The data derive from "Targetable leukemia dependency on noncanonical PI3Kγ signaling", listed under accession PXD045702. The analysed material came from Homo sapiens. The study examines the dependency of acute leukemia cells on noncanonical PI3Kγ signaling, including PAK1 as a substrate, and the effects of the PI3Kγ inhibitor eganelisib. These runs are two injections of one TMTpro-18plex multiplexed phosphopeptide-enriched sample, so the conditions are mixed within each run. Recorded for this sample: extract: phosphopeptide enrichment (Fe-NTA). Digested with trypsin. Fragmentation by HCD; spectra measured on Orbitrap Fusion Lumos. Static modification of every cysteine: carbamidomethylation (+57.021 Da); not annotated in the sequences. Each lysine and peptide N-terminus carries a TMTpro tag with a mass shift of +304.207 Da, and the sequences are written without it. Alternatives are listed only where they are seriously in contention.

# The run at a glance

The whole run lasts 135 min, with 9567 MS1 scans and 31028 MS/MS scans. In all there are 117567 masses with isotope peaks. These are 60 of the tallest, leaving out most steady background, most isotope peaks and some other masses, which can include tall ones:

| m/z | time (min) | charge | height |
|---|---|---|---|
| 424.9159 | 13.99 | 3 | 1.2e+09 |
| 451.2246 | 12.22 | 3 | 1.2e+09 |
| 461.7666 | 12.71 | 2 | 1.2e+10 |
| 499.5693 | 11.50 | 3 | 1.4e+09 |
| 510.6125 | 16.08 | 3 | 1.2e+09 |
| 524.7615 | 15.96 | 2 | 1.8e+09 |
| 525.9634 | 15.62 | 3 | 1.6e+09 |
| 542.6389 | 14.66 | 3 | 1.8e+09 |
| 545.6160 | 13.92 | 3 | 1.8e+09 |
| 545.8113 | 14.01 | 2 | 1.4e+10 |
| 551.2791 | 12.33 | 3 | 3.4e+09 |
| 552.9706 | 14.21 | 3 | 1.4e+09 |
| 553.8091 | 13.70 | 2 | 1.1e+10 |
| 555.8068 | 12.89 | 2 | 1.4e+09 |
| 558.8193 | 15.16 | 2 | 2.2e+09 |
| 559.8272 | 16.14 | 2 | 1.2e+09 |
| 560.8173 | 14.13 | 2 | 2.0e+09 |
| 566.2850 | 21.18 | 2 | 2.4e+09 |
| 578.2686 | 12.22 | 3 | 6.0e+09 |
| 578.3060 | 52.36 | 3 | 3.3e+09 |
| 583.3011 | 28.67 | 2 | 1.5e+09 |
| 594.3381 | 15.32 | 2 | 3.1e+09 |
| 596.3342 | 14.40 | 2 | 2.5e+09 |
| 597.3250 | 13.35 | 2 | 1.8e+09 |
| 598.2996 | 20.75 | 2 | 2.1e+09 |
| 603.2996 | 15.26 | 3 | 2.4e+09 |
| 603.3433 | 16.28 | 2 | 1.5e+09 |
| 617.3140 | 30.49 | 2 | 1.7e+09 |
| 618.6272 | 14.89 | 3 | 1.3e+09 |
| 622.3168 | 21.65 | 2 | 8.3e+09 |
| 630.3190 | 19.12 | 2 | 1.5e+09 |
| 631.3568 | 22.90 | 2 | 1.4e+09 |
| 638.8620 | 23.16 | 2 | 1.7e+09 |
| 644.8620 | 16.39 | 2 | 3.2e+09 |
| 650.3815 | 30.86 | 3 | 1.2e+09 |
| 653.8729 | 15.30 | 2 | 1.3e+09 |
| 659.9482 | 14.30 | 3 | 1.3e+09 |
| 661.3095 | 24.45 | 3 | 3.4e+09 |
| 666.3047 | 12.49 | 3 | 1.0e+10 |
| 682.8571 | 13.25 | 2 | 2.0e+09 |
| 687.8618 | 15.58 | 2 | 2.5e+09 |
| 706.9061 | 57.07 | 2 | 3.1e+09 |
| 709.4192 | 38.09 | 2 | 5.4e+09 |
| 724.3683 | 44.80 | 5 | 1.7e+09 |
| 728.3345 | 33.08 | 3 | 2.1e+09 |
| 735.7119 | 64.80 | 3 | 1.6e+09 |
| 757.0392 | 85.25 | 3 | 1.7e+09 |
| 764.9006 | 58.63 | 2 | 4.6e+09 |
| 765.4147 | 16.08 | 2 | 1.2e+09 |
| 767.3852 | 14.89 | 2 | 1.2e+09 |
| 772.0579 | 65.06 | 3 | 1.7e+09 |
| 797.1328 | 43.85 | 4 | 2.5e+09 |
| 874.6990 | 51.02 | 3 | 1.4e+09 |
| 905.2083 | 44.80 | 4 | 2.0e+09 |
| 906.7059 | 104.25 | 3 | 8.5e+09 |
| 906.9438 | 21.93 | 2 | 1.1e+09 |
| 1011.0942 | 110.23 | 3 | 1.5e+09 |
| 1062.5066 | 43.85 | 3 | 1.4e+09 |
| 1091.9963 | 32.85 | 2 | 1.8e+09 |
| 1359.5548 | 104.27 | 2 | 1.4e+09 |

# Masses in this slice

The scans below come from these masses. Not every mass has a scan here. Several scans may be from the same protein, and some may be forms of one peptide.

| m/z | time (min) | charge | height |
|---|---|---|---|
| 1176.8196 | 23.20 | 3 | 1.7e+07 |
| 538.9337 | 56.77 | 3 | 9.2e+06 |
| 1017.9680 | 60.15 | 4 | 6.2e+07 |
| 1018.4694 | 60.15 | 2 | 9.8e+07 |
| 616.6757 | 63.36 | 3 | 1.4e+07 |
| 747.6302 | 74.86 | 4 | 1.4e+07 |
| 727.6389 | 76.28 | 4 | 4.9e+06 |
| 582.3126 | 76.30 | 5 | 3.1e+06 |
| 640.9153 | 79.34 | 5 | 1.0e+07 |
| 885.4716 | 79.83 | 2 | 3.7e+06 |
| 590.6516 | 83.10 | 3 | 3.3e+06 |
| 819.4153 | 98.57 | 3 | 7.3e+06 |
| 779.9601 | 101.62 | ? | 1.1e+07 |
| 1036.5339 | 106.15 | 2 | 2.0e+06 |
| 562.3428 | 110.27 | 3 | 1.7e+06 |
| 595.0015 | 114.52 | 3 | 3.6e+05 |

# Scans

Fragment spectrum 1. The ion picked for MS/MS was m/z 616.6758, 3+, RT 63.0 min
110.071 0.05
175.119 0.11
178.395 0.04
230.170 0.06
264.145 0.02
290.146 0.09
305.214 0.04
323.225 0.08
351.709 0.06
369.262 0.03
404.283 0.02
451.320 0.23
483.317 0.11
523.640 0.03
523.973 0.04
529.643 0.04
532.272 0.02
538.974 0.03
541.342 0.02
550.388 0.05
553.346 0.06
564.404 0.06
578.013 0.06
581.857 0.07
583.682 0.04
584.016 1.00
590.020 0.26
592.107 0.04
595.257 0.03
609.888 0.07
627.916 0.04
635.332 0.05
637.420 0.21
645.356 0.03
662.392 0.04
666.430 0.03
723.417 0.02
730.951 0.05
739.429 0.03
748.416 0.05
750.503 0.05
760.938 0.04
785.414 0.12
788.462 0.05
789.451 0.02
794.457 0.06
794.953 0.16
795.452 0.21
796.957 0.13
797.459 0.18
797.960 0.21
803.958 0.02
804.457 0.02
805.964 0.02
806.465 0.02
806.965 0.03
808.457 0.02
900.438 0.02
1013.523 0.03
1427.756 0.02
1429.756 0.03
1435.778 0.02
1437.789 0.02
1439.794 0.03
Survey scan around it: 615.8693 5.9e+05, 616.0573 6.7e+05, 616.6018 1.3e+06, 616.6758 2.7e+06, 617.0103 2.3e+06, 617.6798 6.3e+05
Assignments: y1 +R (175.119) | y2 +D (290.146) | y4 +LE (532.272) | y5 +I (645.356) | b1++ +K (369.262) | b3++ +LD (483.317) | y7-H3PO4 (785.414) | y8-H3PO4 (900.438) | y9-H3PO4 (1013.523) | b5-H3PO4++ (553.346) | b6-H3PO4++ (609.888) | b7-H3PO4++ (666.430) | b8-H3PO4++ (730.951) | b9-H3PO4++ (788.462) | precursor-H3PO4+++ (584.016) | whole tag (305.214)
Candidate sequences:
1. KLDAS[+79.9663]ILEDR	high
Source protein: Zinc finger protein ubi-d4 (DPF2, Q92785)

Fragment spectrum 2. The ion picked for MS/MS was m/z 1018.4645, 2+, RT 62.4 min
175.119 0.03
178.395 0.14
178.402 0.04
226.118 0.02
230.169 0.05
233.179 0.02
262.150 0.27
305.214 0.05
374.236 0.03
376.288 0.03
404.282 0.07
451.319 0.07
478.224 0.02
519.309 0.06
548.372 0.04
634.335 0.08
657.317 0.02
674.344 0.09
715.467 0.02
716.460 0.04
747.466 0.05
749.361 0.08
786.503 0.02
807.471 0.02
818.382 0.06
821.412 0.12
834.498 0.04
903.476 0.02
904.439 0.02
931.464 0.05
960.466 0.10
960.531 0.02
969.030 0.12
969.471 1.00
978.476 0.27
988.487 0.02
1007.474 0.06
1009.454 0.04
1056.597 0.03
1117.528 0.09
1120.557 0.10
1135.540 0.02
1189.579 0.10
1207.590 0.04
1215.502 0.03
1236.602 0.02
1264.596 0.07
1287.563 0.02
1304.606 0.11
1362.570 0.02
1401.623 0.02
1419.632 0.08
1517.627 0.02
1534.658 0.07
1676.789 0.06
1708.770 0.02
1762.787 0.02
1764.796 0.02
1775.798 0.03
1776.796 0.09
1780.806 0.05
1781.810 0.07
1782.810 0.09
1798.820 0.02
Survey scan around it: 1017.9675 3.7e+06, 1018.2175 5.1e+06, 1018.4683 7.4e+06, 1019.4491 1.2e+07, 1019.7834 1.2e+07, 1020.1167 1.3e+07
Assignments: y1 +R (175.119) | y2 +S (262.150) | y11 (1287.563) | b1 +V (404.282) | b2 +D (519.309) | b3 +D (634.335) | b4 +D (749.361) | b8 (1135.540) | y11-H3PO4 (1189.579) | y12-H3PO4 (1304.606) | y13-H3PO4 (1419.632) | y14-H3PO4 (1534.658) | b5-H2O (818.382) | b6-H2O (931.464) | b7-H2O (988.487) | b8-H2O (1117.528) | b9-H2O (1264.596) | b13-H3PO4 (1676.789) | a1 (376.288) | precursor-H3PO4++ (969.471) | precursor-H2O++ (1009.454) | whole tag (305.214)
Candidate sequences:
1. VDDDSLGEFPVT[+79.9663]N[+0.9840]SR	medium
Source protein: Zinc finger protein ubi-d4 (DPF2, Q92785), if the peptide is right

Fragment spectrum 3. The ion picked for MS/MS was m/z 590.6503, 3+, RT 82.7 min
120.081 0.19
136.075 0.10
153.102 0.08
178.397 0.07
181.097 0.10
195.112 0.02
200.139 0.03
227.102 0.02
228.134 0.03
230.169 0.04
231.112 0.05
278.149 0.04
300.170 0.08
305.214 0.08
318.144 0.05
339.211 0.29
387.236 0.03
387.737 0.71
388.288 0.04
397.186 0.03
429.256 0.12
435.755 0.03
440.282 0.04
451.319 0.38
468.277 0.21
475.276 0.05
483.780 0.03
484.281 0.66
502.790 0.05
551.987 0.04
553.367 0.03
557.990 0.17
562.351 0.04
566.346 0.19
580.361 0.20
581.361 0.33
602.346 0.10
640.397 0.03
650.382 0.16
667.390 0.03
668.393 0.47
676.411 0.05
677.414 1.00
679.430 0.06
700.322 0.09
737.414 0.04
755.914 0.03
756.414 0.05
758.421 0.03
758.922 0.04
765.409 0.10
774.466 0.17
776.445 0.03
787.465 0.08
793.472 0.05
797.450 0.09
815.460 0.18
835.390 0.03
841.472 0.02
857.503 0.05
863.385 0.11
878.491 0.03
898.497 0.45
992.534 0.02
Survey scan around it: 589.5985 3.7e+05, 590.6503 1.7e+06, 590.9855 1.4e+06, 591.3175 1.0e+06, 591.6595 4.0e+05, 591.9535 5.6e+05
Assignments: y1 +K (451.319) | y2 +E (580.361) | y3 +P (677.414) | y3++ (339.211) | y4 +P (774.466) | y4++ (387.737) | b1 +Y (468.277) | b2 +L (581.361) | b3 +S (668.393) | b4 +F (815.460) | y2-H2O (562.351) | y5-H3PO4 (857.503) | y5-H3PO4++ (429.256) | y6-H3PO4++ (502.790) | b3-H2O (650.382) | b4-H2O (797.450) | b5-H3PO4 (898.497) | a1 (440.282) | a2 (553.367) | a3 (640.397) | a4 (787.465) | precursor-H3PO4+++ (557.990) | internal PP (195.112) | internal PE (227.102) | immonium F (120.081) | immonium Y (136.075) | whole tag (305.214)
Candidate sequences:
1. YLSFT[+79.9663]PPEK	high
Source protein: Serine/threonine-protein kinase PAK 2 (PAK2, Q13177)

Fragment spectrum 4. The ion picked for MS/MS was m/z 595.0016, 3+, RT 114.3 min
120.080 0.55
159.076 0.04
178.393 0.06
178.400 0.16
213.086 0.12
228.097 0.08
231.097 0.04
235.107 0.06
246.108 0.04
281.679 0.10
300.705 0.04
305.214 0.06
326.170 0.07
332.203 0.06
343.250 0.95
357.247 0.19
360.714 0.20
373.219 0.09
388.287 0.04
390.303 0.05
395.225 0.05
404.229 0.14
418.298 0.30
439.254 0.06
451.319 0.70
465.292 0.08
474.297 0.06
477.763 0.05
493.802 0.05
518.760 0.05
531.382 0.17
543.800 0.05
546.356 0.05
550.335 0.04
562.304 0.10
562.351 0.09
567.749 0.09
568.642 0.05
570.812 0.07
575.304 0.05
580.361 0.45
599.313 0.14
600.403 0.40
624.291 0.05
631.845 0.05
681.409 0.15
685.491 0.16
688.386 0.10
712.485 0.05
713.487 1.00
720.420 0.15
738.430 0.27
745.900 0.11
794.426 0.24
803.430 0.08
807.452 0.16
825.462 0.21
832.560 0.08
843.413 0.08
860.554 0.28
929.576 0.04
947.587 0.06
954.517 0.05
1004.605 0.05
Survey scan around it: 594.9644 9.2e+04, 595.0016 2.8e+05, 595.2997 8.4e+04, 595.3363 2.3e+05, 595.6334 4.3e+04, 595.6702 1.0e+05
Assignments: y1 +K (451.319) | y2 +E (580.361) | y3 +T (681.409) | y4 +G (738.430) | y5 +S (825.462) | b1 +I (418.298) | b2 +I (531.382) | y2-H2O (562.351) | y2-H2O++ (281.679) | y3-H2O++ (332.203) | y4-H2O (720.420) | y4-H2O++ (360.714) | y5-H2O (807.452) | y5-H2O++ (404.229) | y6-H2O (954.517) | y6-H2O++ (477.763) | b3-H3PO4 (600.403) | b4-H3PO4 (713.487) | b5-H3PO4 (860.554) | b6-H3PO4 (947.587) | b7-H3PO4 (1004.605) | a1 (390.303) | internal GT (159.076) | internal TE-H2O (213.086) | internal SGT-H2O (228.097) | internal TE (231.097) | internal FS (235.107) | internal SGT (246.108) | immonium F (120.080) | whole tag (305.214)
Candidate sequences:
1. IIS[+79.9663]IFSGTEK	high
Source protein: Serine/threonine-protein kinase PAK 2 (PAK2, Q13177)

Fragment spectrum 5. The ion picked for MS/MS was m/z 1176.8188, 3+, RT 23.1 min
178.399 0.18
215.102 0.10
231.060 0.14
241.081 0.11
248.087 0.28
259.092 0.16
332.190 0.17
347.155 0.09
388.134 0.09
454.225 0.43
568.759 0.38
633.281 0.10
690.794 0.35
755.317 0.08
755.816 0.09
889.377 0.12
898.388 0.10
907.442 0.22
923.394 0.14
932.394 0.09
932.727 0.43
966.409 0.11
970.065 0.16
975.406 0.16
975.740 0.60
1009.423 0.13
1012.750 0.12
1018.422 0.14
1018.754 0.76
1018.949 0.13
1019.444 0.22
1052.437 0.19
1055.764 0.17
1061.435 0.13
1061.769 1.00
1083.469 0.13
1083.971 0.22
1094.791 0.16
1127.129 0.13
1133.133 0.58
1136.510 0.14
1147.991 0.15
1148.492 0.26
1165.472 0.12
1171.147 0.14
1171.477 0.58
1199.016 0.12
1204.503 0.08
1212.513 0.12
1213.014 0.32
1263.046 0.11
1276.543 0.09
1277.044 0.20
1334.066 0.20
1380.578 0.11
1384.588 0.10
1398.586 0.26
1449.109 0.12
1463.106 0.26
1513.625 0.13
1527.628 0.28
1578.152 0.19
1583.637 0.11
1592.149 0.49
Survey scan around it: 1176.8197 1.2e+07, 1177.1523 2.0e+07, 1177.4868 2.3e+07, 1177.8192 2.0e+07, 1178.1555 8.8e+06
Assignments: y2 +DN (248.087) | y3 +V (347.155) | b3++ +SRD (332.190) | b5 +ED (907.442) | b5++ (454.225) | b7 +ND (1136.510) | b7++ (568.759) | b8++ +E (633.281) | b9 +D (1380.578) | b9++ (690.794) | b10++ +E (755.317) | b14++ (1018.949) | b15++ +E (1083.469) | b16++ +E (1147.991) | b17++ +E (1212.513) | b18++ +Q (1276.543) | y2-NH3 (231.060) | b12-NH3++ (889.377) | precursor-NH3+++ (1171.147) | internal EEE (388.134) | b10++ 13C (755.816) | b14++ 13C (1019.444) | b15++ 13C (1083.971) | b16++ 13C (1148.492) | precursor-NH3+++ 13C (1171.477) | b17++ 13C (1213.014) | b18++ 13C (1277.044)
Candidate sequences:
1. SRDEDNDEDEERLEEEEQNEEEEVDN	high
Source protein: DNA polymerase epsilon subunit 3 (POLE3, Q9NRF9)

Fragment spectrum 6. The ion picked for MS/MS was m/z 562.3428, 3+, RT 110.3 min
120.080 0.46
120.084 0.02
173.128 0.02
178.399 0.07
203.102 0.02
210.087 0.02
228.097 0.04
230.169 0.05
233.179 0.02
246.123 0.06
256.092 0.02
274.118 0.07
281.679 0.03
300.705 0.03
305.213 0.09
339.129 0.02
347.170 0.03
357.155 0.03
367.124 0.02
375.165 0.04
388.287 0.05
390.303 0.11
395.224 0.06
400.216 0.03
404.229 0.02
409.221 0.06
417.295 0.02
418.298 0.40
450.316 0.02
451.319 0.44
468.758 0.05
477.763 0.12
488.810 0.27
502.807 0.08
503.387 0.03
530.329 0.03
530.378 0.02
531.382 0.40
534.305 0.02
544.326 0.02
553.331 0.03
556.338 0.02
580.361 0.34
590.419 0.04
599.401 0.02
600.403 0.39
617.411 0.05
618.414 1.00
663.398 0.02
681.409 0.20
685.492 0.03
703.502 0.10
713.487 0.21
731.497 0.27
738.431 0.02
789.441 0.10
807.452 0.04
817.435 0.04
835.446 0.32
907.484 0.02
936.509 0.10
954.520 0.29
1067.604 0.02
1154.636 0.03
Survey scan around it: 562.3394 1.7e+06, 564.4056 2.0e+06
Against scan 4, this peptide measures about 97.98 Da lighter. Recurring here: scan 4's b1, b2, y1, y2, y3 and y4.
Assignments: y1 +K (451.319) | y2 +E (580.361) | y3 +T (681.409) | y4 +G (738.431) | y5 +S[-18.0106] (807.452) | y5++ (404.229) | y6 +F (954.520) | y6++ (477.763) | y7 +I (1067.604) | y7++ (534.305) | y8 +S (1154.636) | b1 +I (418.298) | b2 +I (531.382) | b3 +S (618.414) | b4 +I (731.497) | y2-H2O++ (281.679) | y3-H2O (663.398) | y5-H2O (789.441) | y5-H2O++ (395.224) | y6-H2O (936.509) | y6-H2O++ (468.758) | b3-H2O (600.403) | b4-H2O (713.487) | a1 (390.303) | a2 (503.387) | a3 (590.419) | a4 (703.502) | precursor-H2O+++ (556.338) | internal S[-18.0106]GT-H2O (210.087) | internal S[-18.0106]GT (228.097) | internal FS[-18.0106]G (274.118) | internal FS[-18.0106]GT (375.165) | immonium F (120.080) | whole tag (305.213)
Candidate sequences:
1. IISIFS[-18.0106]GTEK	fairly high
Source protein: Serine/threonine-protein kinase PAK 2 (PAK2, Q13177)

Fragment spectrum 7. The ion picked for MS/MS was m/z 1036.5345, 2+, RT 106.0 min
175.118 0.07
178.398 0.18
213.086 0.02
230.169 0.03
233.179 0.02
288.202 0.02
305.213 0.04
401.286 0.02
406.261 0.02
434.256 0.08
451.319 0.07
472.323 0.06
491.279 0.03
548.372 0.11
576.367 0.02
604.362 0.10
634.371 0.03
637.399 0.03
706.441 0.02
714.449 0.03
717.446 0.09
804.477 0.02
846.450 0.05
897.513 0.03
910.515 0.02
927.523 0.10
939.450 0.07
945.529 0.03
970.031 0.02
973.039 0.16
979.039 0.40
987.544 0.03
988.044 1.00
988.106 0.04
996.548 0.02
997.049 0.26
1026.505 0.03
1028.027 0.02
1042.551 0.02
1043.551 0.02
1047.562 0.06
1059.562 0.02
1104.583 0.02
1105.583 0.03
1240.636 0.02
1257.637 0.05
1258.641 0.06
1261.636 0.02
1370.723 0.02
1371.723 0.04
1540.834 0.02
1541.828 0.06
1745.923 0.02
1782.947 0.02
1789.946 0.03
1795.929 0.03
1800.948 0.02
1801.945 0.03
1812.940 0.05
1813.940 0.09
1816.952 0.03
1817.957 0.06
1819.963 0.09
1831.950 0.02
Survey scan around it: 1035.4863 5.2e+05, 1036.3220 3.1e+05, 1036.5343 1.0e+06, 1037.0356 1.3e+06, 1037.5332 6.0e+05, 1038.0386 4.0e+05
Assignments: y1 +R (175.118) | y2 +L (288.202) | y3 +L (401.286) | y4 +A (472.323) | y6 +LE (714.449) | b1 +E (434.256) | b2 +G (491.279) | b3 +L (604.362) | b4 +I (717.446) | b5 +S (804.477) | b7 +QD (1047.562) | b8 +G (1104.583) | y9-H3PO4 (927.523) | y10-H3PO4 (1042.551) | y12-H3PO4 (1257.637) | y13-H3PO4 (1370.723) | y15-H3PO4 (1540.834) | a1 (406.261) | a3 (576.367) | precursor-H3PO4++ (987.544) | precursor-NH3++ (1028.027) | whole tag (305.213) | y10-H3PO4 13C (1043.551) | y12-H3PO4 13C (1258.641)
Candidate sequences:
1. EGLISQDGSS[+79.9663]LEALLR	low
2. EGLISQDGS[+79.9663]SLEALLR	low
Too few site-determining ions to place the modification firmly.
Source protein: Zinc finger protein ubi-d4 (DPF2, Q92785)

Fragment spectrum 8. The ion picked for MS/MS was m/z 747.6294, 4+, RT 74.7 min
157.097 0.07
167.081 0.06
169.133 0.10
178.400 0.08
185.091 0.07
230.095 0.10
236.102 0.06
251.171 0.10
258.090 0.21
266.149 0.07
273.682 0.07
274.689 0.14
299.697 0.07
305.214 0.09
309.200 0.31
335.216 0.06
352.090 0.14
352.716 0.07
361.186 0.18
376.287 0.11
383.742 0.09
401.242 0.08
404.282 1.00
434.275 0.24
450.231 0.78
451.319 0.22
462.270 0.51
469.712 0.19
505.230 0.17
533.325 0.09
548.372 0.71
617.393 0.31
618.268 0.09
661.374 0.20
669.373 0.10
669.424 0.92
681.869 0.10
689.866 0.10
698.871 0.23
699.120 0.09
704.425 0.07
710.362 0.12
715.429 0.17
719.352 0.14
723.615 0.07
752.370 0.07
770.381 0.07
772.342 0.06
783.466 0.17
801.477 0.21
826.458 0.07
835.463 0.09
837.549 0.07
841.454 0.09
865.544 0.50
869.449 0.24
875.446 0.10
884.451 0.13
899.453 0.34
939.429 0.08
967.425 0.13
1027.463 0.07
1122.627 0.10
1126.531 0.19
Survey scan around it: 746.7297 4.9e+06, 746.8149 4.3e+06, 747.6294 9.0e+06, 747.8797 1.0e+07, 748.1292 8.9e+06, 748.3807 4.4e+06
Assignments: y1 +K (451.319) | y2 +P (548.372) | y2++ (274.689) | y5 +PSS[+79.9663] (899.453) | y5++ (450.231) | b1 +V (404.282) | b4 +PPA (669.424) | b6 +PV (865.544) | b8 +PC (1122.627) | y3-H3PO4 (617.393) | y3-H3PO4++ (309.200) | y4-H3PO4 (704.425) | y4-H3PO4++ (352.716) | y5-H3PO4 (801.477) | y5-H3PO4++ (401.242) | y15-H3PO4++ (884.451) | a1 (376.287) | a6 (837.549) | internal PS-CO (157.097) | internal PS-H2O (167.081) | internal PS (185.091) | internal PC-CO (230.095) | internal PC (258.090) | internal PPA (266.149) | internal PSS[+79.9663] (352.090) | internal PPAPV (462.270) | whole tag (305.214)
Candidate sequences:
1. VPPAPVPCPPPS[+79.9663]PGPSAVPSS[+79.9663]PK	low
2. VPPAPVPCPPPSPGPS[+79.9663]AVPSS[+79.9663]PK	very low
Too few site-determining ions to place the modification firmly.
Source protein: BAG family molecular chaperone regulator 3 (BAG3, O95817)

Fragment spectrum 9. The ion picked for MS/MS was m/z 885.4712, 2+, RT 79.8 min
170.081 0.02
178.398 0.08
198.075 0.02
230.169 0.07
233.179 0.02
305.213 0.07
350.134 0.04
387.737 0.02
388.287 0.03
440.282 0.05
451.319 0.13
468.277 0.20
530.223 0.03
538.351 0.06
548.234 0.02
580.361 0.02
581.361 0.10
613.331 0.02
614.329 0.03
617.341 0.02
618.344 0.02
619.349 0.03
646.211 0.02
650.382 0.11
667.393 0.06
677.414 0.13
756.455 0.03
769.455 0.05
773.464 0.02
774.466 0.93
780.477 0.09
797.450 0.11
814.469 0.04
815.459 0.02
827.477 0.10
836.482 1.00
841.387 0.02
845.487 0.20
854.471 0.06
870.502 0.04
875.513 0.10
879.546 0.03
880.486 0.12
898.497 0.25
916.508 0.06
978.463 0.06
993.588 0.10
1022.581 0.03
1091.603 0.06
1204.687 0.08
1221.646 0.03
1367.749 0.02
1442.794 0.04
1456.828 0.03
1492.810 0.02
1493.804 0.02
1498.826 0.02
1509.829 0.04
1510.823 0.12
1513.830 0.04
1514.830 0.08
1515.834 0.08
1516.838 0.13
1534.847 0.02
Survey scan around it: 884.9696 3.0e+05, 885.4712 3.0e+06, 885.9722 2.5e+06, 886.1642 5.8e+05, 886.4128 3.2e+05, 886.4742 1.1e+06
Same neutral mass as scan 3, at another charge, but 3 min earlier. A modification may sit on another residue here, which would move the fragments between the two sites. Shared peaks include scan 3's b1, b2, y1, y2, y3, y4 and y4++.
Assignments: y1 +K (451.319) | y2 +E (580.361) | y3 +P (677.414) | y4 +P (774.466) | y4++ (387.737) | y5 +T (875.513) | y6 +F (1022.581) | b1 +Y (468.277) | b2 +L (581.361) | y4-H2O (756.455) | y7-H3PO4 (1091.603) | y8-H3PO4 (1204.687) | b3-H3PO4 (650.382) | b4-H3PO4 (797.450) | b5-H3PO4 (898.497) | b5-H2O (978.463) | b8-H3PO4 (1221.646) | a1 (440.282) | precursor-H3PO4++ (836.482) | whole tag (305.213)
Candidate sequences:
1. YLS[+79.9663]FTPPEK	high
Source protein: Serine/threonine-protein kinase PAK 2 (PAK2, Q13177)

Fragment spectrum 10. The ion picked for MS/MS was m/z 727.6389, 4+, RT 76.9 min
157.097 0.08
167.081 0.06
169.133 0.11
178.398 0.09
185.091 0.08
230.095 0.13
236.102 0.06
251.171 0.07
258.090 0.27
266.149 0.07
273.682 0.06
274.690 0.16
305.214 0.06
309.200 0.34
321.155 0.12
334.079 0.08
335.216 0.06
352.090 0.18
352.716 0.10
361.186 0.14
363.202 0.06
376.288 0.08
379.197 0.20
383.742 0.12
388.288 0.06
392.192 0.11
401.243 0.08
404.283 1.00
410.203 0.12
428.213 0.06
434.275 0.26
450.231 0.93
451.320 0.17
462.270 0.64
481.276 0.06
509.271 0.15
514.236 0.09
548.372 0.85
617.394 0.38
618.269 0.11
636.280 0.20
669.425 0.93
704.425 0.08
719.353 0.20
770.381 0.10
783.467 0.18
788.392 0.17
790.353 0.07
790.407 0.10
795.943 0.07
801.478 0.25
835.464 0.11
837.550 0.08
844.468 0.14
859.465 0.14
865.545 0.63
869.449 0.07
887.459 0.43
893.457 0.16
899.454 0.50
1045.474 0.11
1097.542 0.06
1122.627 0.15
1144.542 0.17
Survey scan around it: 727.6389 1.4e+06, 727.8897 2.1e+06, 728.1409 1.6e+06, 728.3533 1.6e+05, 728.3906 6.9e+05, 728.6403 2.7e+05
Assignments: y1 +K (451.320) | y2 +P (548.372) | y2++ (274.690) | y5 +PSS[+79.9663] (899.454) | y5++ (450.231) | y15++ (893.457) | b1 +V (404.283) | b4 +PPA (669.425) | b6 +PV (865.545) | b8 +PC (1122.627) | y3-H3PO4 (617.394) | y3-H3PO4++ (309.200) | y4-H3PO4 (704.425) | y4-H3PO4++ (352.716) | y5-H3PO4 (801.478) | y5-H3PO4++ (401.243) | y14-H3PO4++ (795.943) | y15-H3PO4++ (844.468) | a1 (376.288) | a6 (837.550) | internal PS-CO (157.097) | internal PS-H2O (167.081) | internal PS (185.091) | internal PC-CO (230.095) | internal PC (258.090) | internal PPA (266.149) | internal PSS[+79.9663]-H2O (334.079) | internal PSS[+79.9663] (352.090) | internal PPAP (363.202) | internal PPPS (379.197) | internal PGPSA (410.203) | internal PPAPV (462.270) | internal PGPSAV (509.271) | internal PCPPPS (636.280) | whole tag (305.214)
Candidate sequences:
1. VPPAPVPCPPPSPGPSAVPSS[+79.9663]PK	fairly high
Source protein: BAG family molecular chaperone regulator 3 (BAG3, O95817)

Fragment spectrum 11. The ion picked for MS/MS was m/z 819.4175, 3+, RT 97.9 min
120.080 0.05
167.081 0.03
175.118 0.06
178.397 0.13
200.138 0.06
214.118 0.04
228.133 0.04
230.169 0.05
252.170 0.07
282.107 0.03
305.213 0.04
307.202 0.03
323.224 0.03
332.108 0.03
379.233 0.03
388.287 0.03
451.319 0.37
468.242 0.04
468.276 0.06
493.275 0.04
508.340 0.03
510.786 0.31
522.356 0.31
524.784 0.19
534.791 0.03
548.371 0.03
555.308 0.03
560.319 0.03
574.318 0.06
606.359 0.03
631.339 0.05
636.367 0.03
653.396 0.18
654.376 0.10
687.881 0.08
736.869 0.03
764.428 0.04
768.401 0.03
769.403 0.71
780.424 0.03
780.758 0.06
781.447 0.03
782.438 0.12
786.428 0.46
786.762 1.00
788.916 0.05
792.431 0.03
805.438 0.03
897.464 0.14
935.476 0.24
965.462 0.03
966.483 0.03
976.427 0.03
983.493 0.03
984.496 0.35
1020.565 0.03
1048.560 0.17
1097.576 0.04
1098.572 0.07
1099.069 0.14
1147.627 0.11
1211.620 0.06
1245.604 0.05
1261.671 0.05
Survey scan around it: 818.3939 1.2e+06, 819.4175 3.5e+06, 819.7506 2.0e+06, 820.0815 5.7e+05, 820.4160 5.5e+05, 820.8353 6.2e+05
Assignments: y1 +K (451.319) | y2 +A (522.356) | y3 +M (653.396) | y4 +E (782.438) | y5 +D (897.464) | y6 +S (984.496) | y7 +I (1097.576) | y8 +N (1211.620) | b1 +Y (468.276) | b2 +S (555.308) | b3 +V (654.376) | b4 +D (769.403) | b8 (1245.604) | y4-H2O (764.428) | y6-H2O (966.483) | b3-H2O (636.367) | b6-H3PO4 (935.476) | b7-H3PO4 (1048.560) | b8-H3PO4 (1147.627) | b9-H3PO4 (1261.671) | internal NI-CO (200.138) | internal VN (214.118) | internal NI (228.133) | internal SDE (332.108) | whole tag (305.213)
Candidate sequences:
1. YSVDPS[+79.9663]IVNISDEMAK	high
Source protein: Isoform 6 of Sodium bicarbonate cotransporter 3 (SLC4A7, Q9Y6M7-6) (or a close relative)

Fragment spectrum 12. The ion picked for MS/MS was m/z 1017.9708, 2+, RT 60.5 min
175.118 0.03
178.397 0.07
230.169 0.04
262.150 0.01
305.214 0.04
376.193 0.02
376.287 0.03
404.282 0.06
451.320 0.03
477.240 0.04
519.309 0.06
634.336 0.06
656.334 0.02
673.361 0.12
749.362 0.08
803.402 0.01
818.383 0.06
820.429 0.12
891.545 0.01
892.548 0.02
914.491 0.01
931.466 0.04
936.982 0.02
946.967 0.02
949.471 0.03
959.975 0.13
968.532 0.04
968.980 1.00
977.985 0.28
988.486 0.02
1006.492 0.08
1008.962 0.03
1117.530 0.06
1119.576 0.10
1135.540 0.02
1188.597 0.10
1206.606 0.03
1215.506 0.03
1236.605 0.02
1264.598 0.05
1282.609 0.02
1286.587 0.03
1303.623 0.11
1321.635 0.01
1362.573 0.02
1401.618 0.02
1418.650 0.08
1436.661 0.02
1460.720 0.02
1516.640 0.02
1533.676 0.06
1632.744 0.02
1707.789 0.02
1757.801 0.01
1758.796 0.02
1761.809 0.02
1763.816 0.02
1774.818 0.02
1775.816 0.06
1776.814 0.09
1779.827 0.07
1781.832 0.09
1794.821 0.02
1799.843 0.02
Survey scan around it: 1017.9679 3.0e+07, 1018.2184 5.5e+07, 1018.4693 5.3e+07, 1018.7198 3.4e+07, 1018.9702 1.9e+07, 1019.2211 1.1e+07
Assignments: y1 +R (175.118) | y2 +S (262.150) | y3 +N (376.193) | y4 +T (477.240) | y6 +PV (673.361) | y7 +F (820.429) | y8 +E (949.471) | y9 +G (1006.492) | y10 +L (1119.576) | y13 +DDS[+79.9663] (1516.640) | b1 +V (404.282) | b2 +D (519.309) | b3 +D (634.336) | b4 +D (749.362) | b8 (1215.506) | b9 +F (1362.573) | y6-NH3 (656.334) | y7-NH3 (803.402) | y11-H3PO4 (1188.597) | y12-H3PO4 (1303.623) | y13-H3PO4 (1418.650) | y14-H3PO4 (1533.676) | b5-H3PO4 (818.383) | b6-H3PO4 (931.466) | b7-H3PO4 (988.486) | b8-H3PO4 (1117.530) | b9-H3PO4 (1264.598) | b11-H3PO4 (1460.720) | a1 (376.287) | precursor-H3PO4++ (968.980) | precursor-H2O++ (1008.962) | whole tag (305.214)
Candidate sequences:
1. VDDDS[+79.9663]LGEFPVTNSR	high
Source protein: Zinc finger protein ubi-d4 (DPF2, Q92785)

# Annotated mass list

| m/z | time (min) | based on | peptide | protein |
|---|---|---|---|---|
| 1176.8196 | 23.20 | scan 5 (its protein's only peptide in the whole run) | SRDEDNDEDEERLEEEEQNEEEEVDN | POLE3 (rests on one peptide) |
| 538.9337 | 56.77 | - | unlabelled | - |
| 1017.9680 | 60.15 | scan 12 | VDDDS[+79.9663]LGEFPVTNSR | DPF2 |
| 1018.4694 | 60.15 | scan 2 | VDDDSLGEFPVT[+79.9663]N[+0.9840]SR (uncertain) | DPF2, if the peptide is right |
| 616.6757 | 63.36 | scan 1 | KLDAS[+79.9663]ILEDR | DPF2 |
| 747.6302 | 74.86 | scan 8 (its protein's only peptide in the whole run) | VPPAPVPCPPPS[+79.9663]PGPSAVPSS[+79.9663]PK (site uncertain) | BAG3 (rests on one peptide) |
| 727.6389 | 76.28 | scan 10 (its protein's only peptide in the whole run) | VPPAPVPCPPPSPGPSAVPSS[+79.9663]PK | BAG3 (rests on one peptide) |
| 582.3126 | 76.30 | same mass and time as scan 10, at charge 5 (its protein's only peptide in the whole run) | VPPAPVPCPPPSPGPSAVPSS[+79.9663]PK | BAG3 (rests on one peptide) |
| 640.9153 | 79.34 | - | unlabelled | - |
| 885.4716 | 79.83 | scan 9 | YLS[+79.9663]FTPPEK | PAK2 |
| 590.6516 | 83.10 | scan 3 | YLSFT[+79.9663]PPEK | PAK2 |
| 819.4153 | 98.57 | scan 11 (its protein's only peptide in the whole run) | YSVDPS[+79.9663]IVNISDEMAK | SLC4A7 (or a close relative) (rests on one peptide) |
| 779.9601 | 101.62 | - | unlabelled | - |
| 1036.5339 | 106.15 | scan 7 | EGLISQDGSS[+79.9663]LEALLR (site uncertain) | DPF2 |
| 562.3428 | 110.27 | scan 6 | IISIFS[-18.0106]GTEK | PAK2 |
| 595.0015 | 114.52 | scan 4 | IIS[+79.9663]IFSGTEK | PAK2 |

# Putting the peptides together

- Scans 1, 7 and 12: 3 peptides of Zinc finger protein ubi-d4 (DPF2, Q92785). These scans cover residues 109-124, 138-152 and 196-205 of its 391 residues. Scan 2 may belong here too.
- Scans 3, 4, 6 and 9: 2 peptides of Serine/threonine-protein kinase PAK 2 (PAK2, Q13177). These scans cover residues 53-62 and 139-147 of its 524 residues.